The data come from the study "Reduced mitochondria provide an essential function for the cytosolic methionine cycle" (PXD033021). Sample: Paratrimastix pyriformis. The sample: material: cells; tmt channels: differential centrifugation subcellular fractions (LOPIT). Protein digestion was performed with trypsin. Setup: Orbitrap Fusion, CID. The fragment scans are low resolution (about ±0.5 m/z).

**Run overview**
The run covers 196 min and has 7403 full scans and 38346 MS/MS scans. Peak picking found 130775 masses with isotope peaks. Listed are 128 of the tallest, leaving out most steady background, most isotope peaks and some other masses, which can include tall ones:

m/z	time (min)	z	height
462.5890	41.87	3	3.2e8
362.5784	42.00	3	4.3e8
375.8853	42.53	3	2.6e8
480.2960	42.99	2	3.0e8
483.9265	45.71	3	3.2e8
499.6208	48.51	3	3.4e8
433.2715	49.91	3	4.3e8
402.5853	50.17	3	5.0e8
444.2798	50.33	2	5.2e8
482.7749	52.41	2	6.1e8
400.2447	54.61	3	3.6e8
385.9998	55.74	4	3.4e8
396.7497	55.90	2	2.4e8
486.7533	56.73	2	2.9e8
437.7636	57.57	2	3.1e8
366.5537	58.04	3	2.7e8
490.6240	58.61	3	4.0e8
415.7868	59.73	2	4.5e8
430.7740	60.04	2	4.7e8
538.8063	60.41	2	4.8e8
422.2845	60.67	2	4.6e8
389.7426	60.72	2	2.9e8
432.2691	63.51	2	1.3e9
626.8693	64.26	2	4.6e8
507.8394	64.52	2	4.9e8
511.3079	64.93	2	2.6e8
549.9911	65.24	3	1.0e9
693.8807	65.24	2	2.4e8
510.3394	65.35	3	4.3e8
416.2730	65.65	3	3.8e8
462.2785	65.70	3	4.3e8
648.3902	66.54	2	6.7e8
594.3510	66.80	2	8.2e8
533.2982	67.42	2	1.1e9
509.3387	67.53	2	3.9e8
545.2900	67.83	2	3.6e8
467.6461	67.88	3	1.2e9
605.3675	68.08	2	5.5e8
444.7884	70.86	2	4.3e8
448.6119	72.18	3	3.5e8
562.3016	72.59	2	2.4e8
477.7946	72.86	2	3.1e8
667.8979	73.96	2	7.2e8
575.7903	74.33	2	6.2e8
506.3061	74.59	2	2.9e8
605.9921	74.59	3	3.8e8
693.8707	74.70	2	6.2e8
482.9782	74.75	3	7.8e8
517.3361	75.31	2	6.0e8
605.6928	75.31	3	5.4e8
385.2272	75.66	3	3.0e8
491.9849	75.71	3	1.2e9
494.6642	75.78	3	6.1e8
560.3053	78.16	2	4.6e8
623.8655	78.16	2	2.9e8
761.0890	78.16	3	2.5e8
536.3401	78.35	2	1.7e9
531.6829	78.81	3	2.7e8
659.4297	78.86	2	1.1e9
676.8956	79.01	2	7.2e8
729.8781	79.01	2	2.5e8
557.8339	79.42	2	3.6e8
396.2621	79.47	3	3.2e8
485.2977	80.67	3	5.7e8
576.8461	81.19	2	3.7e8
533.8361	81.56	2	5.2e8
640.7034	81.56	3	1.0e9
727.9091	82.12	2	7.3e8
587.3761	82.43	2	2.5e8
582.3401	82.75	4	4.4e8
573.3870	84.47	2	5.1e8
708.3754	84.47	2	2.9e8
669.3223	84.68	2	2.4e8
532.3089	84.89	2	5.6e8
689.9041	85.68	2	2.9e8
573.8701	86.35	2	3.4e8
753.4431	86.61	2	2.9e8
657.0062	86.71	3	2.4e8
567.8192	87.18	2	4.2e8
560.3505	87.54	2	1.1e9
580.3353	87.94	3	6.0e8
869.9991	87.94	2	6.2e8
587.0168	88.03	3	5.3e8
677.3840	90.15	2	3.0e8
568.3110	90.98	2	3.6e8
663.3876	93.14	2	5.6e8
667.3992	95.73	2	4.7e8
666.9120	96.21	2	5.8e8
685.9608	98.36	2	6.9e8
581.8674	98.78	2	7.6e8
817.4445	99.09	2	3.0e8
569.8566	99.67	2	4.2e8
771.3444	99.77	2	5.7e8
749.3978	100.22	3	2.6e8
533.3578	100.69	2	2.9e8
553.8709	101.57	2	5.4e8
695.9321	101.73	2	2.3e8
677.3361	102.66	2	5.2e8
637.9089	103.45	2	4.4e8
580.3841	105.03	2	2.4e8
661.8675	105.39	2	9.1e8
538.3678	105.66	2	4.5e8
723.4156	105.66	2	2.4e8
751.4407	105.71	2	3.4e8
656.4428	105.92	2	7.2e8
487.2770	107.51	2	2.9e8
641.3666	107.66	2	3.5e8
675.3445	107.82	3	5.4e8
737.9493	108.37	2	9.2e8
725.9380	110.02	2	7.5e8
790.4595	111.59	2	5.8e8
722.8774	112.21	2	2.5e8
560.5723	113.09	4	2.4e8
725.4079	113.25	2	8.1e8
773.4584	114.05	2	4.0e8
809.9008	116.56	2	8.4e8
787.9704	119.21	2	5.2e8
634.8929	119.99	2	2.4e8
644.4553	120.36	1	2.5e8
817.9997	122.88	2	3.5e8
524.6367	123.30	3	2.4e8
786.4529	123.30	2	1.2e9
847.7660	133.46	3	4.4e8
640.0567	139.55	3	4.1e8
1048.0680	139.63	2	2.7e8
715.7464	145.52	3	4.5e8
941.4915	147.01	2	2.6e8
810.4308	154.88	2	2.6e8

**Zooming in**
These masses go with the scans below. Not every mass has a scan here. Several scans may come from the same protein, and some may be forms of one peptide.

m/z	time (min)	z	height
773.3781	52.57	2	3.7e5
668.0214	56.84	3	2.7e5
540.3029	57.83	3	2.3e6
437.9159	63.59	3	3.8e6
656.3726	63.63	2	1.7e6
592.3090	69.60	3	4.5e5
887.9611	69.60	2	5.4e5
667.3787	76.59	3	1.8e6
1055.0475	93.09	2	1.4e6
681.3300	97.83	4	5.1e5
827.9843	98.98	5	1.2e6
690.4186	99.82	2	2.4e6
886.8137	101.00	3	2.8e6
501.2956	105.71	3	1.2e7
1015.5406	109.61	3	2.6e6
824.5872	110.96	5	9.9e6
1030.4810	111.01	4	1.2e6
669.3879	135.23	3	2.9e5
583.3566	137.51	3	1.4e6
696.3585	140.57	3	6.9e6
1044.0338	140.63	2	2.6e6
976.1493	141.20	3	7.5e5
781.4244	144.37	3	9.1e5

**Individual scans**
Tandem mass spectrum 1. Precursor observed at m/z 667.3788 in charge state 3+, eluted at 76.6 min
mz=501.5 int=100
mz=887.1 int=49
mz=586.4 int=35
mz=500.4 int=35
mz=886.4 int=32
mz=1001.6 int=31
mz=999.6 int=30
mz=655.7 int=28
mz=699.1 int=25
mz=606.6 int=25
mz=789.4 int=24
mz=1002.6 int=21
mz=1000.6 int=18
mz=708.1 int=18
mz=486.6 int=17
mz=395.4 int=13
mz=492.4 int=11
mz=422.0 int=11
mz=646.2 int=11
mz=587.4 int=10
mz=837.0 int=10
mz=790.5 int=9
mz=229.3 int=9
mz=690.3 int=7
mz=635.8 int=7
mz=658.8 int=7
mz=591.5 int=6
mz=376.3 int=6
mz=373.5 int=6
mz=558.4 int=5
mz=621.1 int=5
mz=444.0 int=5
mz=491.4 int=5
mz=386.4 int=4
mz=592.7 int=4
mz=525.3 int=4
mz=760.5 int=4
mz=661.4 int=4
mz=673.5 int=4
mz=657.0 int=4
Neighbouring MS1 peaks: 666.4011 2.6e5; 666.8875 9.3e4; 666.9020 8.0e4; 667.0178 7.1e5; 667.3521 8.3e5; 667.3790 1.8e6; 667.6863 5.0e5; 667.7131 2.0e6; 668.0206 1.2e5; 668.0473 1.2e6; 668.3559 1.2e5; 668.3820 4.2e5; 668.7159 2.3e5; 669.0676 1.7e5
Candidates: {"[TMT6plex]-TGHYTPIPSGSSPLK[TMT6plex]": "almost certain"}
Protein: Centromere/microtubule-binding protein cbf5 (PAPYR_3224, A0ABQ8UN45)
Fragment annotation:
| m/z | ion |
|---|---|
| 376.3 | y1 |
| 395.4 | b5^2 |
| 491.4 | b7-H2O^2 |
| 492.4 | y8-H2O^2 |
| 500.4 | b7^2 |
| 501.5 | y8^2 |
| 525.3 | b3 |
| 586.4 | y3 |
| 587.4 | y3+i |
| 606.6 | y10^2 |
| 621.1 | b10^2 |
| 657.0 | y11^2 |
| 661.4 | parent-H2O^3 |
| 673.5 | y4 |
| 699.1 | b12-H2O^2 |
| 708.1 | b12^2 |
| 760.5 | y5 |
| 789.4 | b5 |
| 790.5 | b5+i |
| 886.4 | b6 |
| 999.6 | b7 |
| 1000.6 | b7+i |
| 1001.6 | y8 |
| 1002.6 | y8+i |

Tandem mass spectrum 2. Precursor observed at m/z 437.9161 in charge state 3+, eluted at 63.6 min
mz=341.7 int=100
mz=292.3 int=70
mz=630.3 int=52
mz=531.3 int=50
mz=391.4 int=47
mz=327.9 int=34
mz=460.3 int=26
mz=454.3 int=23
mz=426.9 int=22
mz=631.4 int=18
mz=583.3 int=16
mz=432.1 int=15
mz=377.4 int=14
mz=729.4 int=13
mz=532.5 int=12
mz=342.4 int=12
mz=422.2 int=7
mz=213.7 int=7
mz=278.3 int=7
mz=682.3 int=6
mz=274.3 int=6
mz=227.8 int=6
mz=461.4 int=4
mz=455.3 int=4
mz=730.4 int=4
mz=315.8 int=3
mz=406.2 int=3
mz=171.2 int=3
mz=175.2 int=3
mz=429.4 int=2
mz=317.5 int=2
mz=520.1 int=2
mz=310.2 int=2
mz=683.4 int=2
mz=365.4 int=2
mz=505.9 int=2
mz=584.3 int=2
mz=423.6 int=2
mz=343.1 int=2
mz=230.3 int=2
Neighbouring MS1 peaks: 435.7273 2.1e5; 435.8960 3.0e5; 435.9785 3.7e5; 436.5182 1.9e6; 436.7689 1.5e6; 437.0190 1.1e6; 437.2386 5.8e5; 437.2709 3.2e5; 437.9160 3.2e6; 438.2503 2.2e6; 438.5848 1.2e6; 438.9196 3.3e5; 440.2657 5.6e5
Candidates: {"[TMT6plex]-SHEVVAWVR": "almost certain"}
Protein: Centromere/microtubule-binding protein cbf5 (PAPYR_3224, A0ABQ8UN45)
Fragment annotation:
| m/z | ion |
|---|---|
| 175.2 | y1 |
| 227.8 | b2^2 |
| 274.3 | y2 |
| 292.3 | b3^2 |
| 315.8 | y5^2 |
| 341.7 | b4^2 |
| 391.4 | b5^2 |
| 426.9 | b6^2 |
| 432.1 | parent-H2O^3 |
| 454.3 | b2 |
| 455.3 | b2+i |
| 460.3 | y3 |
| 461.4 | y3+i |
| 531.3 | y4 |
| 532.5 | y4+i |
| 583.3 | b3 |
| 584.3 | b3+i |
| 630.3 | y5 |
| 631.4 | y5+i |
| 682.3 | b4 |
| 683.4 | b4+i |
| 729.4 | y6 |
| 730.4 | y6+i |

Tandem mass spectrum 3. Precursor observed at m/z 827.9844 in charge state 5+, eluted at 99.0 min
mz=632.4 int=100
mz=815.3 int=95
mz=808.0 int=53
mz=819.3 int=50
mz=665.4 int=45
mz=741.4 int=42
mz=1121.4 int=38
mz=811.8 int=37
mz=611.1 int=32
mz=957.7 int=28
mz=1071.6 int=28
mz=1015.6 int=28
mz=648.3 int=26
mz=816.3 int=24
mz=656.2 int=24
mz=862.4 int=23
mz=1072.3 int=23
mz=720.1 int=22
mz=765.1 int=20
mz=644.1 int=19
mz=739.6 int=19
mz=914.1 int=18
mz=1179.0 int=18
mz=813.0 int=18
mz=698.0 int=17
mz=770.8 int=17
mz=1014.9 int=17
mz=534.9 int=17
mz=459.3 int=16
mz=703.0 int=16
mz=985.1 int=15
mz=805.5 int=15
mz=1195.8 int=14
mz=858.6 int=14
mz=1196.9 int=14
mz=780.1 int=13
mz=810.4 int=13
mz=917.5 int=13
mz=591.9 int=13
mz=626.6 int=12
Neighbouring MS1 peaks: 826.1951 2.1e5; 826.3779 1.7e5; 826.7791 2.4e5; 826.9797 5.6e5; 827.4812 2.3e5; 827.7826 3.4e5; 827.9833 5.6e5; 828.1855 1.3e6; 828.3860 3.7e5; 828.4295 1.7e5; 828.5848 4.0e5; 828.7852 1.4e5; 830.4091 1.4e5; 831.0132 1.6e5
Candidates: {"[TMT6plex]-SGAQNEHDNLVTM[Oxidation]HDVLDAQYLYDNEHEEAYLR as its M+1 isotope": "about even", "[TMT6plex]-SGAQNEHDNLVTM[Oxidation]HDVLDAQYLYDN[Deamidated]EHEEAYLR": "less likely", "[TMT6plex]-SGAQNEHDNLVTM[Oxidation]HDVLDAQ[Deamidated]YLYDNEHEEAYLR": "less likely"}
Protein: Centromere/microtubule-binding protein cbf5 (PAPYR_3224, A0ABQ8UN45)
Fragment annotation, assuming the first:
| m/z | ion |
|---|---|
| 459.3 | y7^2 |
| 534.9 | b8^2 |
| 591.9 | b9^2 |
| 648.3 | b10^2 |
| 665.4 | b16^3 |
| 698.0 | b11^2 |
| 741.4 | b18^3 |
| 808.0 | b20^3 |
| 862.4 | b21^3 |
| 917.5 | y7 |
| 957.7 | y15^2 |
| 1014.9 | y16^2 |
| 1071.6 | y17^2 |
| 1121.4 | y18^2 |
| 1179.0 | y19^2 |

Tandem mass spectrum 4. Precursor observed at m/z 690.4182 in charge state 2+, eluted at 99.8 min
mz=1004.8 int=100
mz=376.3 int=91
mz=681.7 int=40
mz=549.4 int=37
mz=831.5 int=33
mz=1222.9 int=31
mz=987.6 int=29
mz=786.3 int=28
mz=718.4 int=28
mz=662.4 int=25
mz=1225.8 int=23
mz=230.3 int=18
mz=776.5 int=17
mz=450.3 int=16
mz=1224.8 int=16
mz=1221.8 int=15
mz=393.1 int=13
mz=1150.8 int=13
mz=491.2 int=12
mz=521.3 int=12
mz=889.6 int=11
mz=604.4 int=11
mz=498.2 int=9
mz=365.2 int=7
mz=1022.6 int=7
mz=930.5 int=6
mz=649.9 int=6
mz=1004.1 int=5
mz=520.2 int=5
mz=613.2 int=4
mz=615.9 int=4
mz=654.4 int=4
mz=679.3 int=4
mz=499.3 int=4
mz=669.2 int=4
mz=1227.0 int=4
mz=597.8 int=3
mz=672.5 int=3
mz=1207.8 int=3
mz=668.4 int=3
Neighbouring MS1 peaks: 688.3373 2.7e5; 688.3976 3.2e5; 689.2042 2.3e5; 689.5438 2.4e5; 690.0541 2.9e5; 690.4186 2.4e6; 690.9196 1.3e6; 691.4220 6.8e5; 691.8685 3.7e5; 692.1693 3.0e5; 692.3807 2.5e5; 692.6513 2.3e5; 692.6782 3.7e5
Candidates: {"[TMT6plex]-YGVINLDK[TMT6plex]": "almost certain"}
Protein: Centromere/microtubule-binding protein cbf5 (PAPYR_3224, A0ABQ8UN45)
Fragment annotation:
| m/z | ion |
|---|---|
| 365.2 | a1 |
| 376.3 | y1 |
| 393.1 | b1 |
| 450.3 | b2 |
| 491.2 | y2 |
| 521.3 | a3 |
| 549.4 | b3 |
| 604.4 | y3 |
| 662.4 | b4 |
| 681.7 | parent-H2O^2 |
| 718.4 | y4 |
| 776.5 | b5 |
| 831.5 | y5 |
| 889.6 | b6 |
| 930.5 | y6 |
| 987.6 | y7 |
| 1004.8 | b7 |

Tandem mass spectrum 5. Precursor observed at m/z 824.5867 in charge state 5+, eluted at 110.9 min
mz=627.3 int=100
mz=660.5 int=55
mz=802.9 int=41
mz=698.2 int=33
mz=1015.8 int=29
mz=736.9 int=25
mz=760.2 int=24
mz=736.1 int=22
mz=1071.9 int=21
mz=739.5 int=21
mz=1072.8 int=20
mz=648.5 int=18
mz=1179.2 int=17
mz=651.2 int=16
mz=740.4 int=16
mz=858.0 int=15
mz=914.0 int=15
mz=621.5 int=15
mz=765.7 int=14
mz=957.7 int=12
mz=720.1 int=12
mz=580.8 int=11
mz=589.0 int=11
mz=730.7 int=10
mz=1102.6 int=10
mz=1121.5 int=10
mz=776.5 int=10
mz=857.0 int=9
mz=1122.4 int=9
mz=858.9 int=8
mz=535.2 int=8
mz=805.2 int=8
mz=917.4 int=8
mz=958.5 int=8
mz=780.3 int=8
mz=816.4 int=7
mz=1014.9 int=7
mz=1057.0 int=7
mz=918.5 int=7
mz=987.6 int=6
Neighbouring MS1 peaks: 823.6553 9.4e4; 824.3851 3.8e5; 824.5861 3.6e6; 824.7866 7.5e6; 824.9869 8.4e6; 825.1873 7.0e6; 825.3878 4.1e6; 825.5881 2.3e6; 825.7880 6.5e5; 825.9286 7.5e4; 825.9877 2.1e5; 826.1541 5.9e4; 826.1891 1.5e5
Candidates: {"[TMT6plex]-SGAQNEHDNLVTMHDVLDAQYLYDNEHEEAYLR": "almost certain"}
Protein: Centromere/microtubule-binding protein cbf5 (PAPYR_3224, A0ABQ8UN45)
Fragment annotation:
| m/z | ion |
|---|---|
| 580.8 | y9^2 |
| 648.5 | b10^2 |
| 651.2 | y5 |
| 776.5 | y12^2 |
| 780.3 | y6 |
| 816.4 | b6 |
| 857.0 | b21^3 |
| 858.0 | y13^2 |
| 917.4 | y7 |
| 957.7 | y15^2 |
| 1014.9 | y16^2 |
| 1071.9 | y17^2 |
| 1121.5 | y18^2 |

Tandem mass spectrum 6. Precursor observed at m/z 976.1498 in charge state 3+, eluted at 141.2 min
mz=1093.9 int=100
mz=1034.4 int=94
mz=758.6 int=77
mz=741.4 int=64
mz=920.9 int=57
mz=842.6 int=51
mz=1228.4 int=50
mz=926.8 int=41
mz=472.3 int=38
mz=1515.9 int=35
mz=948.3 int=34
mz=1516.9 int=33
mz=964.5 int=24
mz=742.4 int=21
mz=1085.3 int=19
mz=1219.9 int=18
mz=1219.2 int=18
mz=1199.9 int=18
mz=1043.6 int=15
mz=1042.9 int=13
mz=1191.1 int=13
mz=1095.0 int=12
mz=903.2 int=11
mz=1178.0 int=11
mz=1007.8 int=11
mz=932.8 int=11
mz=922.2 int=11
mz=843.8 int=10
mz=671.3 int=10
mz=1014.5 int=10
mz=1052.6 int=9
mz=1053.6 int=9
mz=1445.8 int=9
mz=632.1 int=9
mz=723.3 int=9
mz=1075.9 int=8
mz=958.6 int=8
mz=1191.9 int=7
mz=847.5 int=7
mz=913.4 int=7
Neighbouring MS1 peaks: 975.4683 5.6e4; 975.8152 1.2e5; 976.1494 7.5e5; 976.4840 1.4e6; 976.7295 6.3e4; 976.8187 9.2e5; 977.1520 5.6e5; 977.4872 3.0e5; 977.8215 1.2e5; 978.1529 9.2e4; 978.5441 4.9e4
Candidates: {"[TMT6plex]-EWTSGYVDYNAPAGTATATPATPATAL": "highly likely"}
Protein: Centromere/microtubule-binding protein cbf5 (PAPYR_3224, A0ABQ8UN45)
Fragment annotation:
| m/z | ion |
|---|---|
| 472.3 | y5 |
| 723.3 | y8-H2O or b10^2 |
| 741.4 | y8 |
| 742.4 | y8+i |
| 758.6 | b11^2 |
| 842.6 | y9 or b13^2 |
| 913.4 | y10 |
| 948.3 | b16-H2O^2 |
| 1007.8 | b17^2 |
| 1014.5 | y11 |
| 1034.4 | b18-H2O^2 or b7-H2O |
| 1042.9 | b18^2 |
| 1052.6 | b7 |
| 1093.9 | b19^2 |
| 1178.0 | b21^2 |
| 1219.2 | b22-H2O^2 |
| 1228.4 | b22^2 |
| 1515.9 | b11 |
| 1516.9 | b11+i |

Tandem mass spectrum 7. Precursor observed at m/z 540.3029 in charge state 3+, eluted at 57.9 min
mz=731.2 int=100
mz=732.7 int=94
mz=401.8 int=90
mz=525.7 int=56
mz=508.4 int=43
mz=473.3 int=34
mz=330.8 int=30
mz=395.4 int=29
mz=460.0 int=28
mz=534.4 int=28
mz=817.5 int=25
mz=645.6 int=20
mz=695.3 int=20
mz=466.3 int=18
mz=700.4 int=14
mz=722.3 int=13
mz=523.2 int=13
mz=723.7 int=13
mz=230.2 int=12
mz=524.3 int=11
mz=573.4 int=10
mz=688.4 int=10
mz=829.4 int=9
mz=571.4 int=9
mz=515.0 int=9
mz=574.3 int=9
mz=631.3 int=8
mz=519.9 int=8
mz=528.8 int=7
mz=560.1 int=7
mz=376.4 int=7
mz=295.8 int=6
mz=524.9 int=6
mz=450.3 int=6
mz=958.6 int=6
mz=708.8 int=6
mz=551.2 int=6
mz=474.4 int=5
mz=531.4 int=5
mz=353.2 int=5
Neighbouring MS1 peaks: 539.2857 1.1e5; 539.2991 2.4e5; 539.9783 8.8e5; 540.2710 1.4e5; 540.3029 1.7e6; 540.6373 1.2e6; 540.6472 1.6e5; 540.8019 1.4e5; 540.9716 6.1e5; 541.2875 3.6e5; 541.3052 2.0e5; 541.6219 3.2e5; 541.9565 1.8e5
Candidates: {"[TMT6plex]-FGRPN[Deamidated]ENTPK[TMT6plex]": "highly likely"}
Protein: Centromere/microtubule-binding protein cbf5 (PAPYR_3224, A0ABQ8UN45)
Fragment annotation:
| m/z | ion |
|---|---|
| 295.8 | b3^2 |
| 376.4 | y1 |
| 401.8 | b5^2 |
| 466.3 | b6^2 |
| 473.3 | y2 |
| 474.4 | y2+i |
| 523.2 | b7^2 |
| 534.4 | parent-H2O^3 |
| 573.4 | b3-NH3 |
| 688.4 | y4 |
| 817.5 | y5 |

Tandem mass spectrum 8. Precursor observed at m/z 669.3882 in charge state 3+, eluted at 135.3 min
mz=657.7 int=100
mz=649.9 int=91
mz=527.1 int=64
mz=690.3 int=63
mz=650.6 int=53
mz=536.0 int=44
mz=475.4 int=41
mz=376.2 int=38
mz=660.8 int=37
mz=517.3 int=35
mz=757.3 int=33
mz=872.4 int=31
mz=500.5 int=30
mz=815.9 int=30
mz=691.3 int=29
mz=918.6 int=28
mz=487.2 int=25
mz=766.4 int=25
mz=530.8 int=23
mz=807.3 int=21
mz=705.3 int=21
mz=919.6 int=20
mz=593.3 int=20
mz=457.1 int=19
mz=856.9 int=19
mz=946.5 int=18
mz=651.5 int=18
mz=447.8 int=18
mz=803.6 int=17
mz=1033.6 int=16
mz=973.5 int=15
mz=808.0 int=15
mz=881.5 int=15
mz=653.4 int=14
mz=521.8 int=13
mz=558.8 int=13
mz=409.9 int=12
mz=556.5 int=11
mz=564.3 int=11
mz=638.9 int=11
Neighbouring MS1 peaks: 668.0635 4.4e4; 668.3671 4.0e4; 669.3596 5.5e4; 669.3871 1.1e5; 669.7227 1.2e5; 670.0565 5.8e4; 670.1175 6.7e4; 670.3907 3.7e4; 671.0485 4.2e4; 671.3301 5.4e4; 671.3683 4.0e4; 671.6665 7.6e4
Candidates: {"[TMT6plex]-SFLGALQSPNTWVK[TMT6plex]": "highly likely"}
Protein: Protein YIPF (PAPYR_7351, A0ABQ8UHK8)
Fragment annotation:
| m/z | ion |
|---|---|
| 376.2 | y1 |
| 475.4 | y2 |
| 487.2 | y6^2 |
| 517.3 | b8^2 |
| 530.8 | y7^2 |
| 705.3 | b5 |
| 757.3 | b12-H2O^2 |
| 766.4 | b12^2 |
| 815.9 | b13^2 |
| 946.5 | b7 |
| 973.5 | y6 |
| 1033.6 | b8 |

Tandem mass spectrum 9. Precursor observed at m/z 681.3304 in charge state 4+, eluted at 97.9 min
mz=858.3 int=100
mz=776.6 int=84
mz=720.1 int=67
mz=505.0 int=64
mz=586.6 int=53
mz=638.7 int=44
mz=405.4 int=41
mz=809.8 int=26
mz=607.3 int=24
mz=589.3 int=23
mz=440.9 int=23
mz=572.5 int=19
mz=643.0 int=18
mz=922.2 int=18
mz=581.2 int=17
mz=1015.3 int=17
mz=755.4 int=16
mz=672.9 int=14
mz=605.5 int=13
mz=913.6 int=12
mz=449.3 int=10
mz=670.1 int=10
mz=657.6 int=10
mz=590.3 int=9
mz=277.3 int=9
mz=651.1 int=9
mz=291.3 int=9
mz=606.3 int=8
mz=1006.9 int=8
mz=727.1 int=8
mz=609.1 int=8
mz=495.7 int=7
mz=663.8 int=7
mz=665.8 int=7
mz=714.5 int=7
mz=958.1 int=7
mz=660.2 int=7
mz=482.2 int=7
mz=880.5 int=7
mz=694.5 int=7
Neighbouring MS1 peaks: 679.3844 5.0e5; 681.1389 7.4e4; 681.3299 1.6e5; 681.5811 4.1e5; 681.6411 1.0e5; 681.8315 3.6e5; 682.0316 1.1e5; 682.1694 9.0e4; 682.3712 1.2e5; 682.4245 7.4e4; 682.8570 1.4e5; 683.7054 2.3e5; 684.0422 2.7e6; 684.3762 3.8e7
Compared with scan 5, this peptide measures about 1396.60 Da lighter. Recurring here: that scan's y12^2, y13^2 and y16^2.
Candidates: {"[TMT6plex]-HDVLDAQYLYDNEHEEAYLR": "almost certain"}
Protein: Centromere/microtubule-binding protein cbf5 (PAPYR_3224, A0ABQ8UN45)
Fragment annotation:
| m/z | ion |
|---|---|
| 291.3 | b3^2 |
| 405.4 | b5^2 |
| 440.9 | b6^2 |
| 482.2 | b2 |
| 505.0 | b7^2 |
| 572.5 | y13^3 |
| 581.2 | b3 |
| 586.6 | b8^2 |
| 638.7 | y10^2 or y15^3 |
| 643.0 | b9^2 |
| 694.5 | b4 |
| 720.1 | y11^2 |
| 776.6 | y12^2 |
| 858.3 | y13^2 |
| 880.5 | b6 |
| 922.2 | y14^2 |
| 1015.3 | y16^2 |

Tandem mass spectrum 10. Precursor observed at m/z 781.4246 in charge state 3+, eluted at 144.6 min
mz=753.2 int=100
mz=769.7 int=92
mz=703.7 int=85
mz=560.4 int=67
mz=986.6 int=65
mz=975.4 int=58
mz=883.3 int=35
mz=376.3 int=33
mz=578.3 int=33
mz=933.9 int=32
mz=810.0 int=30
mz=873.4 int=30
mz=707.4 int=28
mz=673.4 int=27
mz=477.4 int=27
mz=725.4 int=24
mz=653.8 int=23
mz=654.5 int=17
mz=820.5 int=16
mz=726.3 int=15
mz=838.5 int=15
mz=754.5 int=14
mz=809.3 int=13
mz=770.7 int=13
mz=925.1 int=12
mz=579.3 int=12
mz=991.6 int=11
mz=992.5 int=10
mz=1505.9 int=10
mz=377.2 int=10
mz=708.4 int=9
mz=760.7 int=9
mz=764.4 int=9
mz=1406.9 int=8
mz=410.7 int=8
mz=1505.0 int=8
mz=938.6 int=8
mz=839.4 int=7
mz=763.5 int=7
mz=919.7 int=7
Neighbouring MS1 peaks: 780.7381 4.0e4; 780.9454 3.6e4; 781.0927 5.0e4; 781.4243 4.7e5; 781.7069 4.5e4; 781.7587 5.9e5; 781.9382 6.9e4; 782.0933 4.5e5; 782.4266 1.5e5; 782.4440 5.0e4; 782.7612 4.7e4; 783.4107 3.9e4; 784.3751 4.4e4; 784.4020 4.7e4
Candidates: {"[TMT6plex]-FESGIEVGEEVVLM[Oxidation]TTK[TMT6plex]": "almost certain"}
Protein: Centromere/microtubule-binding protein cbf5 (PAPYR_3224, A0ABQ8UN45)
Fragment annotation:
| m/z | ion |
|---|---|
| 376.3 | y1 |
| 477.4 | y2 |
| 560.4 | y3-H2O |
| 578.3 | y3 |
| 579.3 | y3+i |
| 653.8 | b10^2 |
| 703.7 | b11^2 |
| 707.4 | y4-H2O |
| 725.4 | y4 |
| 753.2 | b12^2 |
| 763.5 | b5 |
| 809.3 | b13^2 |
| 820.5 | y5-H2O |
| 838.5 | y5 |
| 839.4 | y5+i |
| 883.3 | b14^2 |
| 933.9 | b15^2 |
| 991.6 | b7 |
| 1505.0 | b12 |

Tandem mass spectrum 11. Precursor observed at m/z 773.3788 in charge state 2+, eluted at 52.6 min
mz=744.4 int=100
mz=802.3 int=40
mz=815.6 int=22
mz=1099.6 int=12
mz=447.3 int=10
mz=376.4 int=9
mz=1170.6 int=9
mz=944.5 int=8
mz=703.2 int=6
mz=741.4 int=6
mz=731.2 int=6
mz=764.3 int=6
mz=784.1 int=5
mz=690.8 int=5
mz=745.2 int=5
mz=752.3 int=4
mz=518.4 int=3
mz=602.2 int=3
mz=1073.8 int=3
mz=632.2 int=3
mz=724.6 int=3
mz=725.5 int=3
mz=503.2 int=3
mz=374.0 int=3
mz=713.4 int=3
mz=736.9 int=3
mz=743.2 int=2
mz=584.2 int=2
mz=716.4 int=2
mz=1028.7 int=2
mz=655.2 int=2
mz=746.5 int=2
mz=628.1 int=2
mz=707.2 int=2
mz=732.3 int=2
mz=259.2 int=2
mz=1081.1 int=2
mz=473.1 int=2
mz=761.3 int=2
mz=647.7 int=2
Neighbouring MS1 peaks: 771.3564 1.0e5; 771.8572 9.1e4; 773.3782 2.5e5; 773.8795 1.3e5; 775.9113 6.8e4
Candidates: {"VDEEEEAPEAAK[TMT6plex]": "almost certain"}
Protein: Centromere/microtubule-binding protein cbf5 (PAPYR_3224, A0ABQ8UN45)
Fragment annotation:
| m/z | ion |
|---|---|
| 376.4 | y1 |
| 447.3 | y2 |
| 518.4 | y3 |
| 584.2 | b5-H2O |
| 602.2 | b5 |
| 703.2 | a6 |
| 713.4 | b6-H2O |
| 731.2 | b6 |
| 732.3 | b6+i |
| 744.4 | y5 |
| 745.2 | y5+i |
| 764.3 | parent-H2O^2 |
| 802.3 | b7 |
| 815.6 | y6 |
| 944.5 | y7 |
| 1099.6 | b10 |
| 1170.6 | b11 |

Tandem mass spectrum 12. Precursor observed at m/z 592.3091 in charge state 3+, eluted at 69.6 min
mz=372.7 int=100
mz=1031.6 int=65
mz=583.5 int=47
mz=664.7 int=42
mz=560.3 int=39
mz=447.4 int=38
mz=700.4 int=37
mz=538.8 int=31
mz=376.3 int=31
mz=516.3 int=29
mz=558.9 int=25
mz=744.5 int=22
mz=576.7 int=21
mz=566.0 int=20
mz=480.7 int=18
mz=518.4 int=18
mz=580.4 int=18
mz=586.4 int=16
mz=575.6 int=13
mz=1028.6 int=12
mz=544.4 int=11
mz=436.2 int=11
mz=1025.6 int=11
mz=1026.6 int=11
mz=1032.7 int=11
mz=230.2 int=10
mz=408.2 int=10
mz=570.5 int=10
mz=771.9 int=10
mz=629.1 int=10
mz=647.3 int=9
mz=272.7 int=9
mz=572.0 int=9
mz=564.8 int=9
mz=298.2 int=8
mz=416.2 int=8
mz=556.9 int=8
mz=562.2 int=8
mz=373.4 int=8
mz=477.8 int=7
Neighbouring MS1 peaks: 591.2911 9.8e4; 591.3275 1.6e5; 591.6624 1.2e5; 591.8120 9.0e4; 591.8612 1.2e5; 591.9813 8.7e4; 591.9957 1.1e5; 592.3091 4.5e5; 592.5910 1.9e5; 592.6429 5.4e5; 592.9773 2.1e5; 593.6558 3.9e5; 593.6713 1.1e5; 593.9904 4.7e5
Relative to scan 11, this peptide measures about 229.16 Da heavier. The peaks in common include that scan's y1, y2, y3 and y5. Moved by the same mass: that scan's b7 to 1031.6.
Candidates: {"[TMT6plex]-VDEEEEAPEAAK[TMT6plex]": "almost certain"}
Protein: Centromere/microtubule-binding protein cbf5 (PAPYR_3224, A0ABQ8UN45)
Fragment annotation:
| m/z | ion |
|---|---|
| 372.7 | y5^2 |
| 376.3 | y1 |
| 408.2 | y6^2 |
| 416.2 | a2 or b5^2 |
| 447.4 | y2 |
| 480.7 | b6^2 |
| 516.3 | b7^2 |
| 518.4 | y3 |
| 564.8 | b8^2 |
| 586.4 | parent-H2O^3 |
| 664.7 | b10^2 |
| 700.4 | b11^2 |
| 744.5 | y5 |
| 1031.6 | b7 |
| 1032.7 | b7+i |

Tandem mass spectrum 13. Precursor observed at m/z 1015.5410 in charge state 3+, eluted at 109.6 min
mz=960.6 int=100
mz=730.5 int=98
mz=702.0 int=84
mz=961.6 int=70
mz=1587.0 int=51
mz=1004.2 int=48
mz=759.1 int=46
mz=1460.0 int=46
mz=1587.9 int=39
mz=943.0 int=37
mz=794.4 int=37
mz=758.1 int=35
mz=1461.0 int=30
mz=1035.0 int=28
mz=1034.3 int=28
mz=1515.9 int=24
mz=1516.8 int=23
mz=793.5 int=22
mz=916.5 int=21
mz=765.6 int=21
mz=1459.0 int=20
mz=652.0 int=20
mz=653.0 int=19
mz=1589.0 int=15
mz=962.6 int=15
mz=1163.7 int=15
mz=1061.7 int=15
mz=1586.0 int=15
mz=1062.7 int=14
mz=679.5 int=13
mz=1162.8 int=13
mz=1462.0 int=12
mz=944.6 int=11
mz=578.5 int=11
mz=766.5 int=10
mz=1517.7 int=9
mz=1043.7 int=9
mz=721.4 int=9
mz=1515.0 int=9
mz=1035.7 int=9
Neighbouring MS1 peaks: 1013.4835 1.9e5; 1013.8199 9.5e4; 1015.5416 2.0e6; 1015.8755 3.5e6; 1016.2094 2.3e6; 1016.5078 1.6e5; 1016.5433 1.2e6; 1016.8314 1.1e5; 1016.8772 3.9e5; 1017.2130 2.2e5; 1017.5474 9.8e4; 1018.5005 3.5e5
Candidates: {"[TMT6plex]-SVAQQAETEEVIAPQ[Deamidated]ATTPAIDTSK[TMT6plex]": "about even", "[TMT6plex]-SVAQ[Deamidated]QAETEEVIAPQATTPAIDTSK[TMT6plex]": "less likely", "[TMT6plex]-SVAQQ[Deamidated]AETEEVIAPQATTPAIDTSK[TMT6plex]": "less likely"}
Protein: Centromere/microtubule-binding protein cbf5 (PAPYR_3224, A0ABQ8UN45), if the peptide is right
Fragment annotation, assuming the first:
| m/z | ion |
|---|---|
| 652.0 | b10^2 |
| 679.5 | y4 |
| 721.4 | y12-H2O^2 |
| 730.5 | y12^2 |
| 758.1 | b12^2 |
| 793.5 | b13^2 |
| 960.6 | y7 |
| 961.6 | y7+i |
| 1061.7 | y8 |
| 1162.8 | y9 |
| 1460.0 | y12 |
| 1461.0 | y12+i |
| 1515.0 | b12 |
| 1586.0 | b13 |

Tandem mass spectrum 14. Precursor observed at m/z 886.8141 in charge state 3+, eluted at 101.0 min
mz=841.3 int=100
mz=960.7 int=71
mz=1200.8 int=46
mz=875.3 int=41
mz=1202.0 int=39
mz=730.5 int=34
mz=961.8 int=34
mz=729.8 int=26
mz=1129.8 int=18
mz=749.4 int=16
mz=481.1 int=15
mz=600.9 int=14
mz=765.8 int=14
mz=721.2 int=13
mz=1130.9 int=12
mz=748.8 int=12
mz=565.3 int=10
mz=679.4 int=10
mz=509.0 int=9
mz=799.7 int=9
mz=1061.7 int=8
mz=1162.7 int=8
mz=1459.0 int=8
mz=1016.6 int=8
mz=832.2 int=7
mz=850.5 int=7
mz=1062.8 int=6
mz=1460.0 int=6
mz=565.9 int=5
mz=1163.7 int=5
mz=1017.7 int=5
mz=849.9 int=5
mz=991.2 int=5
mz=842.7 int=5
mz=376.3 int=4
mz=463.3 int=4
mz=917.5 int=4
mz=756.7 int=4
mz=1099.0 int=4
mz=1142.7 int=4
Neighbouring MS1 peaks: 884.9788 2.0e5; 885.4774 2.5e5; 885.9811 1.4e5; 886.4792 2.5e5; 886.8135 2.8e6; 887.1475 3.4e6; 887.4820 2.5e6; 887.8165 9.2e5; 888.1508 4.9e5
Candidates: {"[TMT6plex]-QAETEEVIAPQATTPAIDTSK[TMT6plex]": "almost certain"}
Protein: Centromere/microtubule-binding protein cbf5 (PAPYR_3224, A0ABQ8UN45)
Fragment annotation:
| m/z | ion |
|---|---|
| 376.3 | y1 |
| 463.3 | y2 |
| 481.1 | y7^2 |
| 509.0 | b7^2 |
| 565.3 | b8^2 |
| 600.9 | b9^2 |
| 679.4 | y4 |
| 721.2 | y12-H2O^2 |
| 729.8 | y12^2 |
| 748.8 | b12^2 |
| 756.7 | y13-H2O^2 |
| 765.8 | y13^2 |
| 799.7 | b13^2 |
| 841.3 | b14-H2O^2 |
| 917.5 | b6 |
| 960.7 | y7 |
| 961.8 | y7+i |
| 1016.6 | b7 |
| 1017.7 | b7+i |
| 1061.7 | y8 |
| 1062.8 | y8+i |
| 1129.8 | b8 |
| 1130.9 | b8+i |
| 1162.7 | y9 |
| 1163.7 | y9+i |
| 1200.8 | b9 |
| 1202.0 | b9+i |
| 1459.0 | y12 |
| 1460.0 | y12+i |

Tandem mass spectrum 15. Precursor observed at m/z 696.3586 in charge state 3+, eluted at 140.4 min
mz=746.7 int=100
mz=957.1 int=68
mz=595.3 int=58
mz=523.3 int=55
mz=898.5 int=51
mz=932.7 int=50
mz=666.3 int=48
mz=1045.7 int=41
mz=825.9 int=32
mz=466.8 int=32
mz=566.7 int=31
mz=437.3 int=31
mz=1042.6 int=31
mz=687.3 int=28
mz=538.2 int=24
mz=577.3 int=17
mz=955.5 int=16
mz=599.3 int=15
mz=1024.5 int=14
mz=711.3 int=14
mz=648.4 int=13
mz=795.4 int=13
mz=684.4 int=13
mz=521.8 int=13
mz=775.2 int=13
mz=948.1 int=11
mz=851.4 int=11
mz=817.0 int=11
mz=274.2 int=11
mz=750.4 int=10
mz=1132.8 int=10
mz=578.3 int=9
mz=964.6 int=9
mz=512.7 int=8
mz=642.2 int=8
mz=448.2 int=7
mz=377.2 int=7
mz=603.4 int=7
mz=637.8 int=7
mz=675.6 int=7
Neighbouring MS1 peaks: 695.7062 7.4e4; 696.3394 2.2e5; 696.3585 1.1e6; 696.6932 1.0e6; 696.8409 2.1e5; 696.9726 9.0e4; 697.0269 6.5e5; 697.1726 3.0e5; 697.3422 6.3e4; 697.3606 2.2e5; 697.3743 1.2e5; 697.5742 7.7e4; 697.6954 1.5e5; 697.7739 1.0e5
Candidates: {"[TMT6plex]-NLAAFWISC[Carbamidomethyl]EAGTYVR": "almost certain"}
Protein: Centromere/microtubule-binding protein cbf5 (PAPYR_3224, A0ABQ8UN45)
Fragment annotation:
| m/z | ion |
|---|---|
| 274.2 | y2 |
| 437.3 | y3 |
| 512.7 | y9-H2O^2 |
| 521.8 | y9^2 |
| 538.2 | y4 |
| 566.7 | b8^2 |
| 577.3 | y5-H2O |
| 595.3 | y5 |
| 599.3 | b4 |
| 637.8 | b9-H2O^2 |
| 648.4 | y6-H2O |
| 666.3 | y6 |
| 711.3 | b10^2 |
| 746.7 | b11^2 or b5 |
| 775.2 | b12^2 |
| 795.4 | y7 |
| 817.0 | b13-H2O^2 |
| 825.9 | b13^2 |
| 898.5 | b14-H2O^2 |
| 932.7 | b6 |
| 948.1 | b15-H2O^2 |
| 955.5 | y8 |
| 957.1 | b15^2 |
| 1024.5 | y9-H2O |
| 1042.6 | y9 |
| 1045.7 | b7 |
| 1132.8 | b8 |

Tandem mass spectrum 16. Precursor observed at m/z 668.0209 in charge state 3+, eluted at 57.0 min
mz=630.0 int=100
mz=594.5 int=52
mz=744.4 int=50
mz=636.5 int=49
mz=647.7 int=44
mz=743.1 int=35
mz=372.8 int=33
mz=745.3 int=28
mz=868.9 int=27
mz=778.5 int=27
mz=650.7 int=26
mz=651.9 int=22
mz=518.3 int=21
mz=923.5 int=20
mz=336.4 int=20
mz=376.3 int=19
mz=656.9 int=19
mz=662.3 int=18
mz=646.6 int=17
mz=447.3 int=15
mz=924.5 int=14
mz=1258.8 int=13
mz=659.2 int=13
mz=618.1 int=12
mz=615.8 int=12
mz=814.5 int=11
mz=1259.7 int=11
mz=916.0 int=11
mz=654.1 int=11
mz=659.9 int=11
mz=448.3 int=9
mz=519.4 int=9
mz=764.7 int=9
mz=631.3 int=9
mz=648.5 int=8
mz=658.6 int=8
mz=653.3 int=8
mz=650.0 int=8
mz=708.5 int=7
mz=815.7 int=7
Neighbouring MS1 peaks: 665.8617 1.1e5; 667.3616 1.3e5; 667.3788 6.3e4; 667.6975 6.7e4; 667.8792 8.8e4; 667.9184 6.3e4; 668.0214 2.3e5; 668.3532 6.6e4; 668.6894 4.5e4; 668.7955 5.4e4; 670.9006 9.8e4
Against scan 12, the neutral mass is about 227.14 Da heavier. Recurring here: that scan's y1, y2, y3, y5 and y5^2. Moved by the same mass, divided by the ion's charge: that scan's b6^2 to 594.5 (b8^2 here), b7 to 1258.8 (b9 here), b7^2 to 630.0 (b9^2 here), b10^2 to 778.5 (b12^2 here).
Candidates: {"[TMT6plex]-ARVDEEEEAPEAAK[TMT6plex]": "almost certain"}
Protein: Centromere/microtubule-binding protein cbf5 (PAPYR_3224, A0ABQ8UN45)
Fragment annotation:
| m/z | ion |
|---|---|
| 336.4 | b4^2 |
| 372.8 | y5^2 |
| 376.3 | y1 |
| 447.3 | y2 |
| 518.3 | y3 |
| 519.4 | y3+i |
| 594.5 | b8^2 |
| 630.0 | b9^2 |
| 647.7 | y4 |
| 648.5 | y4+i |
| 653.3 | b4-H2O |
| 662.3 | parent-H2O^3 |
| 743.1 | b11^2 |
| 744.4 | y5 |
| 745.3 | y5+i |
| 778.5 | b12^2 |
| 1258.8 | b9 |
| 1259.7 | b9+i |

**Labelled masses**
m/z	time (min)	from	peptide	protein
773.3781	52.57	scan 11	VDEEEEAPEAAK[TMT6plex]	Centromere/microtubule-binding protein cbf5 (A0ABQ8UN45)
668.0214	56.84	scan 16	[TMT6plex]-ARVDEEEEAPEAAK[TMT6plex]	Centromere/microtubule-binding protein cbf5 (A0ABQ8UN45)
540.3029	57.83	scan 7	[TMT6plex]-FGRPN[Deamidated]ENTPK[TMT6plex]	Centromere/microtubule-binding protein cbf5 (A0ABQ8UN45)
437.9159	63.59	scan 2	[TMT6plex]-SHEVVAWVR	Centromere/microtubule-binding protein cbf5 (A0ABQ8UN45)
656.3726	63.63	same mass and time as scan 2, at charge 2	[TMT6plex]-SHEVVAWVR	Centromere/microtubule-binding protein cbf5 (A0ABQ8UN45)
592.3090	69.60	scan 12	[TMT6plex]-VDEEEEAPEAAK[TMT6plex]	Centromere/microtubule-binding protein cbf5 (A0ABQ8UN45)
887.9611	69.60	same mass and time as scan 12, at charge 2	[TMT6plex]-VDEEEEAPEAAK[TMT6plex]	Centromere/microtubule-binding protein cbf5 (A0ABQ8UN45)
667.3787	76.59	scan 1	[TMT6plex]-TGHYTPIPSGSSPLK[TMT6plex]	Centromere/microtubule-binding protein cbf5 (A0ABQ8UN45)
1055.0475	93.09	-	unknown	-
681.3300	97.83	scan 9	[TMT6plex]-HDVLDAQYLYDNEHEEAYLR	Centromere/microtubule-binding protein cbf5 (A0ABQ8UN45)
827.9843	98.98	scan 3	[TMT6plex]-SGAQNEHDNLVTM[Oxidation]HDVLDAQYLYDNEHEEAYLR as its M+1 isotope (modification uncertain)	Centromere/microtubule-binding protein cbf5 (A0ABQ8UN45)
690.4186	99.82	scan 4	[TMT6plex]-YGVINLDK[TMT6plex]	Centromere/microtubule-binding protein cbf5 (A0ABQ8UN45)
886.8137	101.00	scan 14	[TMT6plex]-QAETEEVIAPQATTPAIDTSK[TMT6plex]	Centromere/microtubule-binding protein cbf5 (A0ABQ8UN45)
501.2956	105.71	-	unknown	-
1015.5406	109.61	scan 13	[TMT6plex]-SVAQQAETEEVIAPQ[Deamidated]ATTPAIDTSK[TMT6plex] (uncertain)	Centromere/microtubule-binding protein cbf5 (A0ABQ8UN45), if the peptide is right
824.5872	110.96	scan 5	[TMT6plex]-SGAQNEHDNLVTMHDVLDAQYLYDNEHEEAYLR	Centromere/microtubule-binding protein cbf5 (A0ABQ8UN45)
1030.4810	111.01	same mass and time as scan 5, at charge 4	[TMT6plex]-SGAQNEHDNLVTMHDVLDAQYLYDNEHEEAYLR	Centromere/microtubule-binding protein cbf5 (A0ABQ8UN45)
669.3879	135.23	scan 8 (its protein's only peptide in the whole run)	[TMT6plex]-SFLGALQSPNTWVK[TMT6plex]	Protein YIPF (A0ABQ8UHK8) (rests on one peptide)
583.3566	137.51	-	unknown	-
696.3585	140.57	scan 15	[TMT6plex]-NLAAFWISC[Carbamidomethyl]EAGTYVR	Centromere/microtubule-binding protein cbf5 (A0ABQ8UN45)
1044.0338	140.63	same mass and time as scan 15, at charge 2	[TMT6plex]-NLAAFWISC[Carbamidomethyl]EAGTYVR	Centromere/microtubule-binding protein cbf5 (A0ABQ8UN45)
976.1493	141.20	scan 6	[TMT6plex]-EWTSGYVDYNAPAGTATATPATPATAL	Centromere/microtubule-binding protein cbf5 (A0ABQ8UN45)
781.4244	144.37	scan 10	[TMT6plex]-FESGIEVGEEVVLM[Oxidation]TTK[TMT6plex]	Centromere/microtubule-binding protein cbf5 (A0ABQ8UN45)

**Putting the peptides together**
- Scans 1, 2, 3, 4, 5, 6, 7, 9, 10, 11, 12, 14, 15 and 16: 12 peptides of Centromere/microtubule-binding protein cbf5 (PAPYR_3224, A0ABQ8UN45). These scans cover residues 9-29, 44-58, 67-74, 80-88, 190-205, 229-261, 301-317, 379-415 and 432-445 of its 849 residues. Scan 13 may belong here too.